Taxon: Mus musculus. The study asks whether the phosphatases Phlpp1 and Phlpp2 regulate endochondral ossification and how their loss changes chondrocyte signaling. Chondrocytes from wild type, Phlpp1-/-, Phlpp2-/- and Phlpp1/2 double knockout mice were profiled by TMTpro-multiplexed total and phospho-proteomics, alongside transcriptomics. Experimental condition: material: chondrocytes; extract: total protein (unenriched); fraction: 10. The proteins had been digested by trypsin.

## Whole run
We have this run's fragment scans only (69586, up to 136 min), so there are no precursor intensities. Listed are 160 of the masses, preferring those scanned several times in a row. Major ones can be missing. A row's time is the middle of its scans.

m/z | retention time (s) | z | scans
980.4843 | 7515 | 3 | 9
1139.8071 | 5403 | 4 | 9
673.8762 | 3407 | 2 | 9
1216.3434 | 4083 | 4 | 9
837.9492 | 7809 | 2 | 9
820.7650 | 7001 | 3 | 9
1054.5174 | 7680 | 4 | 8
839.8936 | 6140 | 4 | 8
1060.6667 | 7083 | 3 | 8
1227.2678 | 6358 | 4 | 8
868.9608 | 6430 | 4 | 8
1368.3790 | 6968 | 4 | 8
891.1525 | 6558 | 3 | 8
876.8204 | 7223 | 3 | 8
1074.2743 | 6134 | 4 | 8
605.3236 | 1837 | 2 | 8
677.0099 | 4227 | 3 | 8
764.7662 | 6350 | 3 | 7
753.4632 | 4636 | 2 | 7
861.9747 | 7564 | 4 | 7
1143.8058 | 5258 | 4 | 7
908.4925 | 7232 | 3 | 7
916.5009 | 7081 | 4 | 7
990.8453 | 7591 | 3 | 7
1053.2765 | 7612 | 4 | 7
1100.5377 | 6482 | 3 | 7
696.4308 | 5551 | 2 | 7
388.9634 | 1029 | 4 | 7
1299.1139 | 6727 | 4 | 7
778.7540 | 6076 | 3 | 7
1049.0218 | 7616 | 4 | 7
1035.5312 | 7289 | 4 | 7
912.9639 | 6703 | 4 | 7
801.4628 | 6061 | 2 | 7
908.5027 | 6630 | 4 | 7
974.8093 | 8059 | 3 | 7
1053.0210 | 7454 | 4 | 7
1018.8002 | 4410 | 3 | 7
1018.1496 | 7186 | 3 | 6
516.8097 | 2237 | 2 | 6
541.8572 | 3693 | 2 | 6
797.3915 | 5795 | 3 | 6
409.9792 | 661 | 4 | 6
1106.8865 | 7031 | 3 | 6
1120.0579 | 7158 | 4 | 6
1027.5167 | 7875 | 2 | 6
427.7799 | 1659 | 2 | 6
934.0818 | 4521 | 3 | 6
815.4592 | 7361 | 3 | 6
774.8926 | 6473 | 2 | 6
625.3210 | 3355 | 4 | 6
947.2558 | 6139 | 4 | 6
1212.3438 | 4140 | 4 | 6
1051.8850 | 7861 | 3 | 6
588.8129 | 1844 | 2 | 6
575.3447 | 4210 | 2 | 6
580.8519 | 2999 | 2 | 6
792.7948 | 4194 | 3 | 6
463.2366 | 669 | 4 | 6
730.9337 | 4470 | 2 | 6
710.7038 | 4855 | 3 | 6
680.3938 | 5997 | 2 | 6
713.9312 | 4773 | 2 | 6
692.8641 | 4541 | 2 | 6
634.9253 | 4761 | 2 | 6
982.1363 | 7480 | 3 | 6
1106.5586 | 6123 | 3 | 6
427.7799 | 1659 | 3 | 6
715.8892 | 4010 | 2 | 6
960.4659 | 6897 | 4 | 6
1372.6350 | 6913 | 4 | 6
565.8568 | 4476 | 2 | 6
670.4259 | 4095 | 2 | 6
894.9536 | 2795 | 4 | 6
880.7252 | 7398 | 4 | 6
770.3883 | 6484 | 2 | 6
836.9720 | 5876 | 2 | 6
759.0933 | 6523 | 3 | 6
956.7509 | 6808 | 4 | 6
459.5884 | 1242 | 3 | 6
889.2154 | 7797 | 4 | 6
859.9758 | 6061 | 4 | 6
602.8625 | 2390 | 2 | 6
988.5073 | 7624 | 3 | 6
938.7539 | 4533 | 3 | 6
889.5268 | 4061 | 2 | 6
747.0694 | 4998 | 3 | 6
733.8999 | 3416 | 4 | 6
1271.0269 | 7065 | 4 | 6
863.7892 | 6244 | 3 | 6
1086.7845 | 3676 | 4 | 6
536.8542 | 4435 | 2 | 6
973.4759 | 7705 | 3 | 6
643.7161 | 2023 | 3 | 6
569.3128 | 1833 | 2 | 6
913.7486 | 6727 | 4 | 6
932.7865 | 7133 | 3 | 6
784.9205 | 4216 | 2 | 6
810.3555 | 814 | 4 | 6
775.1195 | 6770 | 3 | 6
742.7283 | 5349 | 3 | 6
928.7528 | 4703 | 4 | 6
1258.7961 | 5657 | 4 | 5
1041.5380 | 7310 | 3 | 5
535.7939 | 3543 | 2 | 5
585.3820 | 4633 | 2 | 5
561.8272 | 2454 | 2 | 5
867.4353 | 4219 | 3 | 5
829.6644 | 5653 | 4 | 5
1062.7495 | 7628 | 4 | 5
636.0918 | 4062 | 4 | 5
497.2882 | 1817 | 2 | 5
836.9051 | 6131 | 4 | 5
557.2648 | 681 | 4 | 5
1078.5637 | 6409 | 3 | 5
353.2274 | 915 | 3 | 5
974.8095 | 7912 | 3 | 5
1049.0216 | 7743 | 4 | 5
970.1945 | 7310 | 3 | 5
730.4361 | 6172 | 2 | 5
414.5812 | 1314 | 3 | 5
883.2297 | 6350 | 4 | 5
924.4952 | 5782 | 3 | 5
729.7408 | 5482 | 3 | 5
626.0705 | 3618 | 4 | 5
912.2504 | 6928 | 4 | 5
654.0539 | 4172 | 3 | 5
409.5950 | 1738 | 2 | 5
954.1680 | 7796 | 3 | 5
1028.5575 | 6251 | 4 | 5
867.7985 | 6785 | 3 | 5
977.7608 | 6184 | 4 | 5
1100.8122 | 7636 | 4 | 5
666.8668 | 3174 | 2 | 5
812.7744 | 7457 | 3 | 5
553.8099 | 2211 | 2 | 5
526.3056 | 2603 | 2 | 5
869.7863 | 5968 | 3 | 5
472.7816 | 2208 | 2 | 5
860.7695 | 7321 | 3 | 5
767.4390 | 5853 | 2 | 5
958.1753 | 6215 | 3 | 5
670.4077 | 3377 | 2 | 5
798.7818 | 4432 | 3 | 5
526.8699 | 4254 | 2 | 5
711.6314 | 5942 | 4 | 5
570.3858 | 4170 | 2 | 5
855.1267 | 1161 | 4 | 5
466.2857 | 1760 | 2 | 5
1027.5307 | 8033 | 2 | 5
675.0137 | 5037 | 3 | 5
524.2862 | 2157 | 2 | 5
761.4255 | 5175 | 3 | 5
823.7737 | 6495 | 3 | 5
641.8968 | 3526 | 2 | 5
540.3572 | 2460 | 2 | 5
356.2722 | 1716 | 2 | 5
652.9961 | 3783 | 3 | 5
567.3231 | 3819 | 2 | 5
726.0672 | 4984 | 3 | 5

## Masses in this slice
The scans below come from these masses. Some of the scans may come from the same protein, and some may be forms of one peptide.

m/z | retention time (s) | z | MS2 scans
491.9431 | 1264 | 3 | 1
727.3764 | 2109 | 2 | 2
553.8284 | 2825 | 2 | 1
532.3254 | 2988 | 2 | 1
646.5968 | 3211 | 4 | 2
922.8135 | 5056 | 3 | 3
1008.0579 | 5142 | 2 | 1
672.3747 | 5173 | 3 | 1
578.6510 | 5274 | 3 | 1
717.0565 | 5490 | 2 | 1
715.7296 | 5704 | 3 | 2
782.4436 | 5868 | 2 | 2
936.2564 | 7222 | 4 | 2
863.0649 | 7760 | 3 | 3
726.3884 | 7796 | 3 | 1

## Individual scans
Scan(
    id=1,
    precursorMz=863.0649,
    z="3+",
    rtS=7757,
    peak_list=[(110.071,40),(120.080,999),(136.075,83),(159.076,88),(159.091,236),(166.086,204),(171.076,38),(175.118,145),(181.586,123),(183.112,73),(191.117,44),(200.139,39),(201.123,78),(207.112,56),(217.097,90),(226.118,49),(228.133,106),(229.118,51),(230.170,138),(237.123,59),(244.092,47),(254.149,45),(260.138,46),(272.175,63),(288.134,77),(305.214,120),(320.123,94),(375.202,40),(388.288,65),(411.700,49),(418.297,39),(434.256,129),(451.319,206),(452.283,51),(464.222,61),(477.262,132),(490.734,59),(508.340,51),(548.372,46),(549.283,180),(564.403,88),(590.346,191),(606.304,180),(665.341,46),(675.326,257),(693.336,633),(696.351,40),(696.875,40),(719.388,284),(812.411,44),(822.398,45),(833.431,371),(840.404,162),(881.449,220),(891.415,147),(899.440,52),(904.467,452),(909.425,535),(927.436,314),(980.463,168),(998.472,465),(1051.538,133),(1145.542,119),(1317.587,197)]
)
Peak annotations:
166.086 → y1
237.123 → y2
434.256 → b1
549.283 → b2
606.304 → b3
693.336 → b4
840.404 → b5
927.436 → b6
998.472 → b7
1145.542 → b8
1317.587 → b10
675.326 → b4-H2O
822.398 → b5-H2O
909.425 → b6-H2O
980.463 → b7-H2O
665.341 → a4
812.411 → a5
899.440 → a6
159.076 → internal SA
183.112 → internal LS-H2O
201.123 → internal LS
229.118 → internal DI
260.138 → internal TW-CO
288.134 → internal TW
320.123 → internal FGD
120.080 → immonium F
159.091 → immonium W
305.214 → whole tag
Proposed peptide: [TMTpro]-EDGSFSAFGDIDSSGSTWLSAF
Assignment confidence: 0.99

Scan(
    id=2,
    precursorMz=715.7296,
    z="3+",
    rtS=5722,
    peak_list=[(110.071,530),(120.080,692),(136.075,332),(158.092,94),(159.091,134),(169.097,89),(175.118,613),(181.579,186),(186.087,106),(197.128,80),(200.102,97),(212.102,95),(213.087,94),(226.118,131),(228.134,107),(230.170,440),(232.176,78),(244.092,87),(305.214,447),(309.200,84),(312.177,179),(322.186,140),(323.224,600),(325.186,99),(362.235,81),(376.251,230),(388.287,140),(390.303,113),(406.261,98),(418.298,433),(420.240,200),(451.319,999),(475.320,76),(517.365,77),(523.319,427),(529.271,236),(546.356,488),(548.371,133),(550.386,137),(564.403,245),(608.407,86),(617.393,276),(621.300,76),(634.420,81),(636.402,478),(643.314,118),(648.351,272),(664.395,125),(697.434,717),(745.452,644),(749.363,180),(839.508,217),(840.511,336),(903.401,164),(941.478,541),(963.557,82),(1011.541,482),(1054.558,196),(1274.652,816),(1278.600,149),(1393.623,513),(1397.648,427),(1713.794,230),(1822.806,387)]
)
Peak annotations:
175.118 → y1
529.271 → y4
643.314 → y5
941.478 → y8
1054.558 → y9
418.298 → b1
546.356 → b2
617.393 → b3
745.452 → b4
963.557 → b6
158.092 → y1-NH3
390.303 → a1
325.186 → internal LNP
120.080 → immonium F
305.214 → whole tag
Proposed peptide: [TMTpro]-IQAQFAQLGQLNPQER
Assignment confidence: 0.99

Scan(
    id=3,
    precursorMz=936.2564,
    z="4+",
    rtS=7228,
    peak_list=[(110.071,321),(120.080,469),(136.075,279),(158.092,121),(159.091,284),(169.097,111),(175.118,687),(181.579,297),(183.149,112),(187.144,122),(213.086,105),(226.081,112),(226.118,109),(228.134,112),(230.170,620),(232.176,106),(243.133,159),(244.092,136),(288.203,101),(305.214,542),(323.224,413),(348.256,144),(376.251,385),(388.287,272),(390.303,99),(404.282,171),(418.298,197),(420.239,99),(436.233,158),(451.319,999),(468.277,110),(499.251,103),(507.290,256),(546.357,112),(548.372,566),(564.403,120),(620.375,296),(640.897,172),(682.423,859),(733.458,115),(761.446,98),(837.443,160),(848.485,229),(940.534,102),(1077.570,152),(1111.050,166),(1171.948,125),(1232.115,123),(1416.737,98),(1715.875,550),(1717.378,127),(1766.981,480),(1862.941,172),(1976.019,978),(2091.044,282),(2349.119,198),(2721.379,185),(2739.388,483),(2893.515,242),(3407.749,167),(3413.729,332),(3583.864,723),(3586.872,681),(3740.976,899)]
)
Peak annotations:
175.118 → y1
288.203 → y2
682.423 → y6
1862.941 → y18
1976.019 → y19
2091.044 → y20
2349.119 → y22
376.251 → b1
507.290 → b2
620.375 → b3
733.458 → b4
848.485 → b5
640.897 → b6++
1766.981 → b10
940.534 → b11++
158.092 → y1-NH3
348.256 → a1
305.214 → whole tag
Proposed peptide: [TMTpro]-AMIIDK[TMTpro]LEEDISSSMTNSTAASRPPVTLR
Assignment confidence: 0.90

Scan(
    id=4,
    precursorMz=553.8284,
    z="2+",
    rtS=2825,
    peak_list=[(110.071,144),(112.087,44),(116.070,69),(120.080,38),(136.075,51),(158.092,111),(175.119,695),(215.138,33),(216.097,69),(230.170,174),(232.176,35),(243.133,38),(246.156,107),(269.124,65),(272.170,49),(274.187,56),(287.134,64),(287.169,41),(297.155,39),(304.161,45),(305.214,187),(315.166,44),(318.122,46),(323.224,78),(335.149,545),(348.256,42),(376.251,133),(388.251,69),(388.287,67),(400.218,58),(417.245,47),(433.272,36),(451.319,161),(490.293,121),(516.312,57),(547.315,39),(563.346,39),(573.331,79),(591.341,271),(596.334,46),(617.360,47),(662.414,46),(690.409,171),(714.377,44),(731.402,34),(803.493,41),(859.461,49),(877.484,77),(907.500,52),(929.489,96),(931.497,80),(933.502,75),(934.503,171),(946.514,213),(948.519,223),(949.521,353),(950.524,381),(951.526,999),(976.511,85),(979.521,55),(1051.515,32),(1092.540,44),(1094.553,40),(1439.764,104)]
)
Peak annotations:
175.119 → y1
304.161 → y2
417.245 → y3
516.312 → y4
617.360 → y5
731.402 → y6
376.251 → b1
490.293 → b2
591.341 → b3
690.409 → b4
803.493 → b5
158.092 → y1-NH3
287.134 → y2-NH3
400.218 → y3-NH3
714.377 → y6-NH3
573.331 → b3-H2O
348.256 → a1
563.346 → a3
662.414 → a4
297.155 → internal NTV-H2O
315.166 → internal NTV
112.087 → immonium R-NH3
305.214 → whole tag
Proposed peptide: [TMTpro]-ANTVLER
Assignment confidence: 0.99

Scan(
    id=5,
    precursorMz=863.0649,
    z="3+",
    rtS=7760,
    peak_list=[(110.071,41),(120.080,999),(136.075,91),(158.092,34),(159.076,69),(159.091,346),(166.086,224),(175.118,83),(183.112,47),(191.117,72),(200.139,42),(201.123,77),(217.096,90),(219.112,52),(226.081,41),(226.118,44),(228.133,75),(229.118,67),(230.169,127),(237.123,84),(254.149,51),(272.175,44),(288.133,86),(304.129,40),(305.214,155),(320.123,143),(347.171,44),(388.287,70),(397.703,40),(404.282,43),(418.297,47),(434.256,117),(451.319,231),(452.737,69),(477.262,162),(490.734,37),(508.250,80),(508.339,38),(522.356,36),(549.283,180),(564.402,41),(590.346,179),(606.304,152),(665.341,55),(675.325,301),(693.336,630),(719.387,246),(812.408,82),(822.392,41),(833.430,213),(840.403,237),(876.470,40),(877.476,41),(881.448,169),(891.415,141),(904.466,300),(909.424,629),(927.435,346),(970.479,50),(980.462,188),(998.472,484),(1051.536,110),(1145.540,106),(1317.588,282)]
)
Same precursor as scan 1 and at about the same time. The peaks in common include that scan's b4, b5, b6, b7, b8, b10, y1 and y2.
Peak annotations:
166.086 → y1
237.123 → y2
434.256 → b1
549.283 → b2
606.304 → b3
693.336 → b4
840.403 → b5
927.435 → b6
998.472 → b7
1145.540 → b8
1317.588 → b10
219.112 → y2-H2O
675.325 → b4-H2O
822.392 → b5-H2O
909.424 → b6-H2O
980.462 → b7-H2O
665.341 → a4
812.408 → a5
970.479 → a7
159.076 → internal SA
183.112 → internal LS-H2O
201.123 → internal LS
229.118 → internal DI
288.133 → internal TW
320.123 → internal FGD
120.080 → immonium F
159.091 → immonium W
305.214 → whole tag
Proposed peptide: [TMTpro]-EDGSFSAFGDIDSSGSTWLSAF
Assignment confidence: 0.99

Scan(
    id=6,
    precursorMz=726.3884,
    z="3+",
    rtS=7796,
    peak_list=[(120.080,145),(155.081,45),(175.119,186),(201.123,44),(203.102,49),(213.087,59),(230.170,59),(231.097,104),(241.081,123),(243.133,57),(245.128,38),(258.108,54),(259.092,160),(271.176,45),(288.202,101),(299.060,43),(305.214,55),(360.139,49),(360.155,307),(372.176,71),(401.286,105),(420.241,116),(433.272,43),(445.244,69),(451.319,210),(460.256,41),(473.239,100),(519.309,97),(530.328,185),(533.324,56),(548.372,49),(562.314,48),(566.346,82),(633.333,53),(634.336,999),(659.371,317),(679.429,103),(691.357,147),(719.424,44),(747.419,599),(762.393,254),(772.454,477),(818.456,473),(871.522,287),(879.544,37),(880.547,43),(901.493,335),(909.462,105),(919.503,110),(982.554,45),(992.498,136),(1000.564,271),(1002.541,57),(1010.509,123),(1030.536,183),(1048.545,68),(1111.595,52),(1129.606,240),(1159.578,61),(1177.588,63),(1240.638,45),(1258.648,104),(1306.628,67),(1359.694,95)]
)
Peak annotations:
175.119 → y1
288.202 → y2
401.286 → y3
530.328 → y4
659.371 → y5
772.454 → y6
871.522 → y7
1000.564 → y8
1129.606 → y9
1258.648 → y10
1359.694 → y11
420.241 → b1
519.309 → b2
634.336 → b3
747.419 → b4
818.456 → b5
919.503 → b6
1048.545 → b7
1177.588 → b8
1306.628 → b9
271.176 → y2-NH3
982.554 → y8-H2O
1111.595 → y9-H2O
1240.638 → y10-H2O
901.493 → b6-H2O
1030.536 → b7-H2O
1159.578 → b8-H2O
719.424 → a4
203.102 → internal TE-CO
213.087 → internal TE-H2O
231.097 → internal TE
241.081 → internal EE-H2O
243.133 → internal LE
259.092 → internal EE
360.139 → internal TEE
372.176 → internal LEE
305.214 → whole tag
Proposed peptide: [TMTpro]-DVDLATEEEVLEELLR
Assignment confidence: 0.99

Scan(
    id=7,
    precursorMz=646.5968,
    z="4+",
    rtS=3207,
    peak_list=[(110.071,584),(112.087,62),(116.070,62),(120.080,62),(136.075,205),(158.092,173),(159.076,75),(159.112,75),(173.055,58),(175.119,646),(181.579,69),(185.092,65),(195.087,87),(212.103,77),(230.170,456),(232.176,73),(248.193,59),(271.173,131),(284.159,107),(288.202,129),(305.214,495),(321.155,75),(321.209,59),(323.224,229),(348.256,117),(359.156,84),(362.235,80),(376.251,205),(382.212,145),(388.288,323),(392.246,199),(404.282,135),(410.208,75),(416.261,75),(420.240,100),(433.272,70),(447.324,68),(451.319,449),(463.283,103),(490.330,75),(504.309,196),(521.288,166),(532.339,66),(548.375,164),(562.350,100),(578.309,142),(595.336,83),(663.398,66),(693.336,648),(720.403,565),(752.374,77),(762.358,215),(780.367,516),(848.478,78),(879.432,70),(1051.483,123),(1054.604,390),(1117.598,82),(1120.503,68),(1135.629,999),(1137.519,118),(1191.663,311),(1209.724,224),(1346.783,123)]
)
Peak annotations:
175.119 → y1
720.403 → y6
1209.724 → y8
1346.783 → y9
392.246 → b1
521.288 → b2
578.309 → b3
693.336 → b4
780.367 → b5
879.432 → b6
1051.483 → b8
158.092 → y1-NH3
321.155 → y2-NH3
762.358 → b5-H2O
1120.503 → b9-H2O
752.374 → a5
284.159 → internal PSV
359.156 → internal GDSV
110.071 → immonium H
112.087 → immonium R-NH3
136.075 → immonium Y
305.214 → whole tag
Proposed peptide: [TMTpro]-SEGDSVGDSVHGK[TMTpro]PSVVYR
Assignment confidence: 0.99

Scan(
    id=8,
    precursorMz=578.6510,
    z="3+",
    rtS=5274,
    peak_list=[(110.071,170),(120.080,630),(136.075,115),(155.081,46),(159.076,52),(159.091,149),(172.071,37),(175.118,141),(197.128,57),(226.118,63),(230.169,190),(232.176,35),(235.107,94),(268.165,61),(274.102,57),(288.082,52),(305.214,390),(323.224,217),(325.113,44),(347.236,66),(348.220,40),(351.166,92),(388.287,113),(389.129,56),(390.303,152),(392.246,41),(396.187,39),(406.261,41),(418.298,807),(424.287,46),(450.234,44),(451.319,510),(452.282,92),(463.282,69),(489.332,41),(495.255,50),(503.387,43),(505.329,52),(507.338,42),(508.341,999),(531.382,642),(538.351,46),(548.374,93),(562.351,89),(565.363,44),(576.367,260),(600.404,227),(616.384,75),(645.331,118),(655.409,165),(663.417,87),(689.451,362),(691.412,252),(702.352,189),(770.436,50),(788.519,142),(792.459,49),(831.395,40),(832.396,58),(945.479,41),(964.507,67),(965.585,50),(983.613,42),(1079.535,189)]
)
Peak annotations:
451.319 → y1
508.341 → y2
655.409 → y3
770.436 → y4
418.298 → b1
531.382 → b2
691.412 → b3
792.459 → b4
964.507 → b6
1079.535 → b7
390.303 → a1
503.387 → a2
663.417 → a3
159.076 → internal TG
274.102 → internal TGD
288.082 → internal GDD
389.129 → internal TGDD
120.080 → immonium F
305.214 → whole tag
Proposed peptide: [TMTpro]-LLC[Carbamidomethyl]TGDDFGK[TMTpro]
Assignment confidence: 0.99

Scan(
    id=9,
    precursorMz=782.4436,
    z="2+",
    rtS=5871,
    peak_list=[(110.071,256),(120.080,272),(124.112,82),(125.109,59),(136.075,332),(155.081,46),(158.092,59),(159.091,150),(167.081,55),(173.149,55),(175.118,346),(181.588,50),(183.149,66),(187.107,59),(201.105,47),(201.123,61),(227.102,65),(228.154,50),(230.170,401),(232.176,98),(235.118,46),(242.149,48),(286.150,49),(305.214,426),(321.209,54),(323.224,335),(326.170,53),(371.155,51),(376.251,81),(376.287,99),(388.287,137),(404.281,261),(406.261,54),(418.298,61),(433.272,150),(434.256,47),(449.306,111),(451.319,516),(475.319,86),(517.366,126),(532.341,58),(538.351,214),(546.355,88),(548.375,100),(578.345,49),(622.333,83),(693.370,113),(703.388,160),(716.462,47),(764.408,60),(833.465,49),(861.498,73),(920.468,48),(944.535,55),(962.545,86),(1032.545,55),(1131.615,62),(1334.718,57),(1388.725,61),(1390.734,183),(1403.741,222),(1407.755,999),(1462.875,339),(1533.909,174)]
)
Peak annotations:
175.118 → y1
703.388 → y5
1032.545 → y8
1131.615 → y9
433.272 → b1
532.341 → b2
861.498 → b5
962.545 → b6
158.092 → y1-NH3
286.150 → y2-NH3
944.535 → b6-H2O
159.091 → immonium W
305.214 → whole tag
Proposed peptide: [TMTpro]-QVSLETWLQR
Assignment confidence: 0.90

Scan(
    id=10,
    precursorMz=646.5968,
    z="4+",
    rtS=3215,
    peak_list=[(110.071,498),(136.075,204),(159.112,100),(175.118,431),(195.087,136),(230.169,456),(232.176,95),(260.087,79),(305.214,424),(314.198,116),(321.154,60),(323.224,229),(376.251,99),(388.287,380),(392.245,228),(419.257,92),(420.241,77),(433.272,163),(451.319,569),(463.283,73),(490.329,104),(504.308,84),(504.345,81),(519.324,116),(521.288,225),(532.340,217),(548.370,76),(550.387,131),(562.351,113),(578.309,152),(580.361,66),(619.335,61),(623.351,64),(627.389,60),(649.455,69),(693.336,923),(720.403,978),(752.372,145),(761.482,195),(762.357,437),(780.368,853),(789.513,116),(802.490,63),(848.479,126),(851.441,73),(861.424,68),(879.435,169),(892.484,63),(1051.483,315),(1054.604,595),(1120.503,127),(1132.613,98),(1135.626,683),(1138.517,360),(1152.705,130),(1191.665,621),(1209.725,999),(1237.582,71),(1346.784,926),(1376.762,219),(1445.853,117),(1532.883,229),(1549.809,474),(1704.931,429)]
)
Same precursor as scan 7 and at about the same time. The peaks in common include that scan's b4, b5, b6, b8, y1, y6, y8 and y9.
Peak annotations:
175.118 → y1
623.351 → y5
720.403 → y6
1152.705 → y7
1209.725 → y8
1346.784 → y9
1445.853 → y10
1532.883 → y11
1704.931 → y13
392.245 → b1
521.288 → b2
578.309 → b3
693.336 → b4
780.368 → b5
879.435 → b6
1051.483 → b8
1138.517 → b9
1237.582 → b10
321.154 → y2-NH3
762.357 → b5-H2O
861.424 → b6-H2O
1120.503 → b9-H2O
752.372 → a5
851.441 → a6
195.087 → internal HG
260.087 → internal GDS
490.329 → internal GK[TMTpro]
627.389 → internal HGK[TMTpro]
110.071 → immonium H
136.075 → immonium Y
305.214 → whole tag
Proposed peptide: [TMTpro]-SEGDSVGDSVHGK[TMTpro]PSVVYR
Assignment confidence: 0.99

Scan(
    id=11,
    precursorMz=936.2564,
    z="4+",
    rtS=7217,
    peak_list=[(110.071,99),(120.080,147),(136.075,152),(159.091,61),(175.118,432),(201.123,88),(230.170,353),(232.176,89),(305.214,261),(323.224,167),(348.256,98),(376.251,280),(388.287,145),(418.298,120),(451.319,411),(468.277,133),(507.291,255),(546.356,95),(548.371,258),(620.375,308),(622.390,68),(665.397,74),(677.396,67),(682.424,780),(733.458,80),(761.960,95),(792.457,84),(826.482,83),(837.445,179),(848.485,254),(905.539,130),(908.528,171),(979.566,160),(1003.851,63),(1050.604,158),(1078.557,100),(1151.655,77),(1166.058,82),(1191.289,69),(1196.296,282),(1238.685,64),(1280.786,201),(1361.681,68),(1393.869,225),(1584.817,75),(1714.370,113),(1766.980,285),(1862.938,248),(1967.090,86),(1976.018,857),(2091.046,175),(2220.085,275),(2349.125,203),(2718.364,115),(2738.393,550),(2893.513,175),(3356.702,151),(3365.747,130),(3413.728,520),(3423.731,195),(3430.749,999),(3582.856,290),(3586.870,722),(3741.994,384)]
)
The same precursor as scan 3 and at about the same time. The peaks in common include scan 3's b5, b10, y1, y6, y18, y19, y20 and y22.
Peak annotations:
175.118 → y1
682.424 → y6
1862.938 → y18
1976.018 → y19
2091.046 → y20
2220.085 → y21
2349.125 → y22
1003.851 → y25+++
376.251 → b1
507.291 → b2
620.375 → b3
733.458 → b4
848.485 → b5
1280.786 → b6
1393.869 → b7
761.960 → b8++
826.482 → b9++
1766.980 → b10
1967.090 → b12
665.397 → y6-NH3
908.528 → y8-NH3
979.566 → y9-NH3
1050.604 → y10-NH3
1151.655 → y11-NH3
1238.685 → y12-NH3
1584.817 → y15-NH3
1166.058 → y22-H2O++
348.256 → a1
3741.994 → p
201.123 → internal IS
305.214 → whole tag
Proposed peptide: [TMTpro]-AMIIDK[TMTpro]LEEDISSSMTNSTAASRPPVTLR
Assignment confidence: 0.99

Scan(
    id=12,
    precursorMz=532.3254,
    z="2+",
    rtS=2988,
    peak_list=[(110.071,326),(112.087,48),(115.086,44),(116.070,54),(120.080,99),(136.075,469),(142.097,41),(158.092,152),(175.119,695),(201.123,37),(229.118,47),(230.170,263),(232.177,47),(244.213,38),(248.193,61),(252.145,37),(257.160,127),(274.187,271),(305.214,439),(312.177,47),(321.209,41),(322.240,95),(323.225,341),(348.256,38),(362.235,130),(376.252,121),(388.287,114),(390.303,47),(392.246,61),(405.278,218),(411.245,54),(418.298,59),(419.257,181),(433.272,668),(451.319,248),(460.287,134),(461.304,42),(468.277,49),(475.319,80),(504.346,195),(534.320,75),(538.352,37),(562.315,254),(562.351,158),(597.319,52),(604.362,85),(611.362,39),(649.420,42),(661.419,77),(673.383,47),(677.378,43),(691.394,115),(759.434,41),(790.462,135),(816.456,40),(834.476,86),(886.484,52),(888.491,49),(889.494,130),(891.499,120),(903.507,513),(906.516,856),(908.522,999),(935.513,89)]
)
Peak annotations:
175.119 → y1
274.187 → y2
460.287 → y4
376.252 → b1
475.319 → b2
604.362 → b3
691.394 → b4
790.462 → b5
158.092 → y1-NH3
257.160 → y2-NH3
673.383 → b4-H2O
348.256 → a1
112.087 → immonium R-NH3
305.214 → whole tag
Proposed peptide: [TMTpro]-AVESVVR
Assignment confidence: 0.80

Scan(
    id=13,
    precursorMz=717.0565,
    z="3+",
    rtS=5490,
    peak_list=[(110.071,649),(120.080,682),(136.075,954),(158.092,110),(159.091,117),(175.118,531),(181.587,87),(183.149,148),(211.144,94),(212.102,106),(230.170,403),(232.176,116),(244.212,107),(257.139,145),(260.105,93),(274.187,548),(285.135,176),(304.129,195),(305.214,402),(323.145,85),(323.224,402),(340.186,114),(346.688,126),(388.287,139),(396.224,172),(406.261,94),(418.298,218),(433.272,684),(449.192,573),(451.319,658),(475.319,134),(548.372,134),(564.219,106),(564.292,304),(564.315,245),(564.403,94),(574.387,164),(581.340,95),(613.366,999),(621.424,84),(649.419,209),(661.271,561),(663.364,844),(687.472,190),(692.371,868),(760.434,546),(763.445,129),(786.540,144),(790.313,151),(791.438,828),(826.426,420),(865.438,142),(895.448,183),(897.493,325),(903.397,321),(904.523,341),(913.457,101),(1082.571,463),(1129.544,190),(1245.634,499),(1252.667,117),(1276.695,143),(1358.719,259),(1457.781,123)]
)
Peak annotations:
175.118 → y1
274.187 → y2
613.366 → y5
760.434 → y6
897.493 → y7
1082.571 → y9
1245.634 → y10
1358.719 → y11
1457.781 → y12
433.272 → b1
564.315 → b2
692.371 → b3
791.438 → b4
904.523 → b5
1252.667 → b8
158.092 → y1-NH3
763.445 → a4
183.149 → internal PI-CO
211.144 → internal PI
257.139 → internal HF-CO
260.105 → internal MQ
285.135 → internal HF
323.145 → internal GQH
340.186 → internal PIE
110.071 → immonium H
120.080 → immonium F
136.075 → immonium Y
305.214 → whole tag
Proposed peptide: [TMTpro]-QMQVLYGQHFPIEVR
Assignment confidence: 0.99
Probably mixed in: [TMTpro]-SGDVYSFSVLEPDGC[Carbamidomethyl]GR (3+, m/z 717.01): y4 449.192, y5 564.219, b3 564.292, y6 661.271, b4 663.364, y7 790.313, b5 826.426, y8 903.397, b6 913.457

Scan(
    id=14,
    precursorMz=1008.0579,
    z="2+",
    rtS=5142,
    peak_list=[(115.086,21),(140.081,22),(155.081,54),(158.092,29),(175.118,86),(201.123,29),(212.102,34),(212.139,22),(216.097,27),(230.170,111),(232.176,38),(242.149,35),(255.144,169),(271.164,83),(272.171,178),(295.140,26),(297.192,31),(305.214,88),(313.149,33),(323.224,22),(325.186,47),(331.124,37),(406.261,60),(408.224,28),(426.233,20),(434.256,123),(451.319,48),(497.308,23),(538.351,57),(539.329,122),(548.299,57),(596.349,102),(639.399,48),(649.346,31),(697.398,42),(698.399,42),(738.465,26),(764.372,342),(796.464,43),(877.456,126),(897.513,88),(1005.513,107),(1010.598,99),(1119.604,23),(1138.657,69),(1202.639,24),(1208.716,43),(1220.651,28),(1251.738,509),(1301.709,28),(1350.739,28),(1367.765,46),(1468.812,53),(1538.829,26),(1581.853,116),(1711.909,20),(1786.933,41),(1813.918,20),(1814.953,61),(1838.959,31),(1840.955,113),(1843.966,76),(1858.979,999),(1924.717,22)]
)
Peak annotations:
175.118 → y1
272.171 → y2
539.329 → y5
596.349 → y6
697.398 → y7
796.464 → y8
897.513 → y9
1010.598 → y10
1138.657 → y11
1251.738 → y12
1581.853 → y15
434.256 → b1
548.299 → b2
649.346 → b3
764.372 → b4
877.456 → b5
1005.513 → b6
158.092 → y1-NH3
255.144 → y2-NH3
406.261 → a1
155.081 → internal GP
201.123 → internal TV
212.102 → internal GPG
216.097 → internal NT
242.149 → internal IQ
313.149 → internal TGPG
325.186 → internal GPGI
331.124 → internal NTD
305.214 → whole tag
Proposed peptide: [TMTpro]-ENTDIQLTVTGPGIPR
Assignment confidence: 0.99

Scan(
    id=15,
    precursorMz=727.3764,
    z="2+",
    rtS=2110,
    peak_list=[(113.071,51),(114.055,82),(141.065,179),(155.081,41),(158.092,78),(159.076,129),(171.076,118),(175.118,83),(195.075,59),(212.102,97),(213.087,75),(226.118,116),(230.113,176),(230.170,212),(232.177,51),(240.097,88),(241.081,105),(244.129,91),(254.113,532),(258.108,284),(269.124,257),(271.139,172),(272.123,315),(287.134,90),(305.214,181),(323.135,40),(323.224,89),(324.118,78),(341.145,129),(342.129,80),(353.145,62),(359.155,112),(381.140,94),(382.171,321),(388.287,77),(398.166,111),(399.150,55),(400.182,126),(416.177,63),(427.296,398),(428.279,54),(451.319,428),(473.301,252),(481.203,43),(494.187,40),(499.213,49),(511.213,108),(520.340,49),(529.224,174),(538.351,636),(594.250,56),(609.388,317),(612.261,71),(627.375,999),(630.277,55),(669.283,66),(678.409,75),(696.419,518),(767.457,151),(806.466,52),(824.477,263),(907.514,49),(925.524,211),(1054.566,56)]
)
Peak annotations:
451.319 → y1
538.351 → y2
609.388 → y3
696.419 → y4
767.457 → y5
824.477 → y6
925.524 → y7
1054.566 → y8
114.055 → b1
171.076 → b2
272.123 → b3
400.182 → b4
529.224 → b5
630.277 → b6
520.340 → y2-H2O
678.409 → y4-H2O
806.466 → y6-H2O
907.514 → y7-H2O
254.113 → b3-H2O
382.171 → b4-H2O
511.213 → b5-H2O
612.261 → b6-H2O
669.283 → b7-H2O
244.129 → a3
141.065 → internal GT-H2O
159.076 → internal GT
212.102 → internal TQ-H2O
230.113 → internal TQ
240.097 → internal QE-H2O
258.108 → internal QE
269.124 → internal GTQ-H2O
287.134 → internal GTQ
341.145 → internal TQE-H2O
359.155 → internal TQE
416.177 → internal GTQE
305.214 → whole tag
Proposed peptide: [Acetyl]-AGTQETGASASK[TMTpro]
Assignment confidence: 0.99

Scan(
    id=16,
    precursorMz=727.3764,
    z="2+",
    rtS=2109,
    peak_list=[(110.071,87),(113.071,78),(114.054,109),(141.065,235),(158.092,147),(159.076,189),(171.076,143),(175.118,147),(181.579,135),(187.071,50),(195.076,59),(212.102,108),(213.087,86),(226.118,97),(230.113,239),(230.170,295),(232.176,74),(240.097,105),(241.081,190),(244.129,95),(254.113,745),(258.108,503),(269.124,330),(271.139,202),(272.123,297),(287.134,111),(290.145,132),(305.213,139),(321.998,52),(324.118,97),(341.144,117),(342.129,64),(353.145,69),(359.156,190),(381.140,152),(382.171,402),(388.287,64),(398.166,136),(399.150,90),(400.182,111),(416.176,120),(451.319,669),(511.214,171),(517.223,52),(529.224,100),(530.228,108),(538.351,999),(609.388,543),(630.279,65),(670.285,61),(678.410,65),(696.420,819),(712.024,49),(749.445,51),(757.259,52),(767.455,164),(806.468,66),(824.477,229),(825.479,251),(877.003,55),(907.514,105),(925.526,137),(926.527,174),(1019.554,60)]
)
Same precursor as scan 15 and at about the same time. The peaks in common include that scan's b5, y1, y2, y3, y4, y5, y6 and y7.
Peak annotations:
451.319 → y1
538.351 → y2
609.388 → y3
696.420 → y4
767.455 → y5
824.477 → y6
925.526 → y7
114.054 → b1
171.076 → b2
272.123 → b3
400.182 → b4
529.224 → b5
678.410 → y4-H2O
749.445 → y5-H2O
806.468 → y6-H2O
907.514 → y7-H2O
254.113 → b3-H2O
382.171 → b4-H2O
511.214 → b5-H2O
244.129 → a3
141.065 → internal GT-H2O
159.076 → internal GT
212.102 → internal TQ-H2O
230.113 → internal TQ
240.097 → internal QE-H2O
258.108 → internal QE
269.124 → internal GTQ-H2O
287.134 → internal GTQ
341.144 → internal TQE-H2O
359.156 → internal TQE
416.176 → internal GTQE
305.213 → whole tag
Proposed peptide: [Acetyl]-AGTQETGASASK[TMTpro]
Assignment confidence: 0.99

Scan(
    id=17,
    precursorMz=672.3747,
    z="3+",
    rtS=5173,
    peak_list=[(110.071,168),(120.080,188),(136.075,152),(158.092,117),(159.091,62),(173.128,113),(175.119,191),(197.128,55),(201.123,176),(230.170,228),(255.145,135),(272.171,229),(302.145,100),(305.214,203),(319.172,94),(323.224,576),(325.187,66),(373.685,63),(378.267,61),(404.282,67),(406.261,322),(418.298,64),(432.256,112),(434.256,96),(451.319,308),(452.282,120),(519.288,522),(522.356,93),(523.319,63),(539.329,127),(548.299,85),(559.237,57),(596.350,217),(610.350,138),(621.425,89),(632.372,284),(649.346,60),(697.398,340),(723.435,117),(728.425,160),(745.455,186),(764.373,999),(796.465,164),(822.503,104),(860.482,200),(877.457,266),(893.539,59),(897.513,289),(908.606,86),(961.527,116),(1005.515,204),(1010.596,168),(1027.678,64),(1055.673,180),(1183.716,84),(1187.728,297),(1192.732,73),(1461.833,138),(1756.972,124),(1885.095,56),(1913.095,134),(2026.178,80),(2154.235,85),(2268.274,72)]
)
The same neutral mass as scan 14, at another charge. The peaks in common include scan 14's y1, y2, y5, y6, y7, y8, y9 and y10.
Peak annotations:
175.119 → y1
272.171 → y2
539.329 → y5
596.350 → y6
697.398 → y7
796.465 → y8
897.513 → y9
1010.596 → y10
434.256 → b1
548.299 → b2
649.346 → b3
764.373 → b4
877.457 → b5
1005.515 → b6
158.092 → y1-NH3
255.145 → y2-NH3
406.261 → a1
325.187 → internal GPGI
305.214 → whole tag
Proposed peptide: [TMTpro]-ENTDIQLTVTGPGIPR
Assignment confidence: 0.99

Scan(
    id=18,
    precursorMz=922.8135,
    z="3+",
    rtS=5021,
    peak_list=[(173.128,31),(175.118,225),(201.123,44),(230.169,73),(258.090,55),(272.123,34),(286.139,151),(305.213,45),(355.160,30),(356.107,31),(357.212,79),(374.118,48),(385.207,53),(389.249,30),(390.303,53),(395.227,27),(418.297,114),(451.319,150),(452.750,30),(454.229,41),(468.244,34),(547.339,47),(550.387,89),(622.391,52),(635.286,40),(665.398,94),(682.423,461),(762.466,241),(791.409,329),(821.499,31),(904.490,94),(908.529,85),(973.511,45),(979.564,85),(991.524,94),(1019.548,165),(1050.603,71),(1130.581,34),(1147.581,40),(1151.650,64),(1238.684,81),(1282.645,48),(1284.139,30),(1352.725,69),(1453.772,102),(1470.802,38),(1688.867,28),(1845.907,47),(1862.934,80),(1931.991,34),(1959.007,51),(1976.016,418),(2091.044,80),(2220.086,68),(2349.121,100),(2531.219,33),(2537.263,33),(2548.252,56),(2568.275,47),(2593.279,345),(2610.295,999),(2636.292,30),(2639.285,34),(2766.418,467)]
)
Compared with scan 3, this peptide measures about 975.58 Da lighter. Recurring here: that scan's y1, y6, y18, y19, y20 and y22. Moved by the same mass: that scan's b10 to 791.409 (b4 here).
Peak annotations:
175.118 → y1
389.249 → y3
682.423 → y6
1470.802 → y14
1688.867 → y16
1862.934 → y18
1976.016 → y19
2091.044 → y20
2220.086 → y21
2349.121 → y22
418.297 → b1
547.339 → b2
791.409 → b4
904.490 → b5
991.524 → b6
665.398 → y6-NH3
821.499 → y7-NH3
908.529 → y8-NH3
979.564 → y9-NH3
1050.603 → y10-NH3
1151.650 → y11-NH3
1238.684 → y12-NH3
1352.725 → y13-NH3
1453.772 → y14-NH3
1845.907 → y18-NH3
1959.007 → y19-NH3
973.511 → b6-H2O
1147.581 → b8-H2O
390.303 → a1
2766.418 → p
173.128 → internal IS-CO
201.123 → internal IS
356.107 → internal EED-H2O
374.118 → internal EED
395.227 → internal PPVT
305.213 → whole tag
Proposed peptide: [TMTpro]-LEEDISSSMTNSTAASRPPVTLR
Assignment confidence: 0.99

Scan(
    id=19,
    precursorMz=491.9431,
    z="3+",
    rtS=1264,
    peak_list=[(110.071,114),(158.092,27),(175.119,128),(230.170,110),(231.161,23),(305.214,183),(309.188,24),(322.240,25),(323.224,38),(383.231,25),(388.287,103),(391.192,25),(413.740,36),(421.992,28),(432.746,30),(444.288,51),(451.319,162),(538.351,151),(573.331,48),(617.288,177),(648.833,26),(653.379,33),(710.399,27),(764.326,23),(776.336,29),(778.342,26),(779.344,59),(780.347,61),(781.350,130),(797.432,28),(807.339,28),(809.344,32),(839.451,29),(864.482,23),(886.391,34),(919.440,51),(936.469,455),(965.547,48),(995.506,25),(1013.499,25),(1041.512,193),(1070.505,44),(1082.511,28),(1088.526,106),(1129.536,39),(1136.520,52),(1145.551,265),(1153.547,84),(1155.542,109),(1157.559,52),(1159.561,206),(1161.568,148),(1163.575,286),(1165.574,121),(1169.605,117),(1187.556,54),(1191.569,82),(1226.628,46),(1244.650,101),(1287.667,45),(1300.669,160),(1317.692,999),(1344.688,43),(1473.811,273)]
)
Peak annotations:
451.319 → y1
538.351 → y2
653.379 → y3
710.399 → y4
797.432 → y5
1013.499 → y7
231.161 → b1++
936.469 → b6
573.331 → b2-NH3
919.440 → b6-NH3
1473.811 → p
305.214 → whole tag
Proposed peptide: [TMTpro]-RESSGDSK[TMTpro]
Assignment confidence: 0.99

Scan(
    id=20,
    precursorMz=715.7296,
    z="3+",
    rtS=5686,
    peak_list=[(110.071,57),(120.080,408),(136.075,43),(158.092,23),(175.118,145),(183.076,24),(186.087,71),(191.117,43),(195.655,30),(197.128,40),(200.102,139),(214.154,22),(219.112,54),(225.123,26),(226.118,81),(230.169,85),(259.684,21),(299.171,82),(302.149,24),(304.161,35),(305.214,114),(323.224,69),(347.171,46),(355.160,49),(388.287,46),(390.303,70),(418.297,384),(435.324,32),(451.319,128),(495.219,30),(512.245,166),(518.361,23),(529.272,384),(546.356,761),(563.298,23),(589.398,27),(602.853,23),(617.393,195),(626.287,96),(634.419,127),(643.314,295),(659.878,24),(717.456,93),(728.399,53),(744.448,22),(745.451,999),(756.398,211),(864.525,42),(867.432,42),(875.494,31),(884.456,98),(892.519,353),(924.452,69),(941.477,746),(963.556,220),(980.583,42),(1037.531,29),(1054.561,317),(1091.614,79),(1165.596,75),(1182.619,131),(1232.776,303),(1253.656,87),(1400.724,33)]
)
The same precursor as scan 2. Recurring here: that scan's b3, b4, b6, y1, y4, y5, y8 and y9.
Peak annotations:
175.118 → y1
304.161 → y2
529.272 → y4
643.314 → y5
756.398 → y6
884.456 → y7
941.477 → y8
1054.561 → y9
1182.619 → y10
1253.656 → y11
1400.724 → y12
418.297 → b1
546.356 → b2
617.393 → b3
745.451 → b4
892.519 → b5
963.556 → b6
1091.614 → b7
158.092 → y1-NH3
512.245 → y4-NH3
626.287 → y5-NH3
867.432 → y7-NH3
924.452 → y8-NH3
1037.531 → y9-NH3
1165.596 → y10-NH3
875.494 → b5-NH3
390.303 → a1
518.361 → a2
589.398 → a3
717.456 → a4
864.525 → a5
186.087 → internal GQ
191.117 → internal FA-CO
200.102 → internal QA
219.112 → internal FA
226.118 → internal PQ
299.171 → internal QLG
347.171 → internal AQF
355.160 → internal PQE
120.080 → immonium F
305.214 → whole tag
Proposed peptide: [TMTpro]-IQAQFAQLGQLNPQER
Assignment confidence: 0.99

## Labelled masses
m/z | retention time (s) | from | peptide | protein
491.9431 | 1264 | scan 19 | [TMTpro]-RESSGDSK[TMTpro] | Eml1
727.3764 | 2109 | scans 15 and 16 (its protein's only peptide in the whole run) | [Acetyl]-AGTQETGASASK[TMTpro] | Spats2l (rests on one peptide)
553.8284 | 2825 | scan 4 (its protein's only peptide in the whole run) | [TMTpro]-ANTVLER | Tmem9 (rests on one peptide)
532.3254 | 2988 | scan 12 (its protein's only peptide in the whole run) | [TMTpro]-AVESVVR (uncertain) | Synm, if the peptide is right (rests on one peptide)
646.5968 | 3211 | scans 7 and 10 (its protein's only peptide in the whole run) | [TMTpro]-SEGDSVGDSVHGK[TMTpro]PSVVYR | Rer1 (rests on one peptide)
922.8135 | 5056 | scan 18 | [TMTpro]-LEEDISSSMTNSTAASRPPVTLR | Pcbp2
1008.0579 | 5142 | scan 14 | [TMTpro]-ENTDIQLTVTGPGIPR | Cd109
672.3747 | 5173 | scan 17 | [TMTpro]-ENTDIQLTVTGPGIPR | Cd109
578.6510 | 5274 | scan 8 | [TMTpro]-LLC[Carbamidomethyl]TGDDFGK[TMTpro] | Eml1
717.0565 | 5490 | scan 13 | [TMTpro]-QMQVLYGQHFPIEVR | Stat5a
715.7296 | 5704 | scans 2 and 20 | [TMTpro]-IQAQFAQLGQLNPQER | Stat5a (or a close relative)
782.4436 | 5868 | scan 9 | [TMTpro]-QVSLETWLQR | Stat5a (or a close relative)
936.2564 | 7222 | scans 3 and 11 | [TMTpro]-AMIIDK[TMTpro]LEEDISSSMTNSTAASRPPVTLR | Pcbp2
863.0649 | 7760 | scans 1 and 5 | [TMTpro]-EDGSFSAFGDIDSSGSTWLSAF | Cd109
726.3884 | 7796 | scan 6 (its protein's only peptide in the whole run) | [TMTpro]-DVDLATEEEVLEELLR | Nbn (rests on one peptide)

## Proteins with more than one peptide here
- Scans 1, 5, 14 and 17: 2 peptides of CD109 antigen (Cd109, Q8R422). These scans cover residues 972-993 and 1202-1217 of its 1442 residues.
- Scans 2, 9, 13 and 20: 3 peptides of Signal transducer and activator of transcription 5A (Stat5a, P42230). These scans cover residues 17-31, 182-197 and 208-217 of its 793 residues. 2 of the peptides could also come from a close relative.
- Scans 3, 11 and 18: 2 peptides of Poly(rC)-binding protein 2 (Pcbp2, Q61990). These scans cover residues 73-101 of its 362 residues.
- Scans 8 and 19: 2 peptides of Echinoderm microtubule-associated protein-like 1 (Eml1, Q05BC3). These scans cover residues 144-151 and 752-761 of its 814 residues.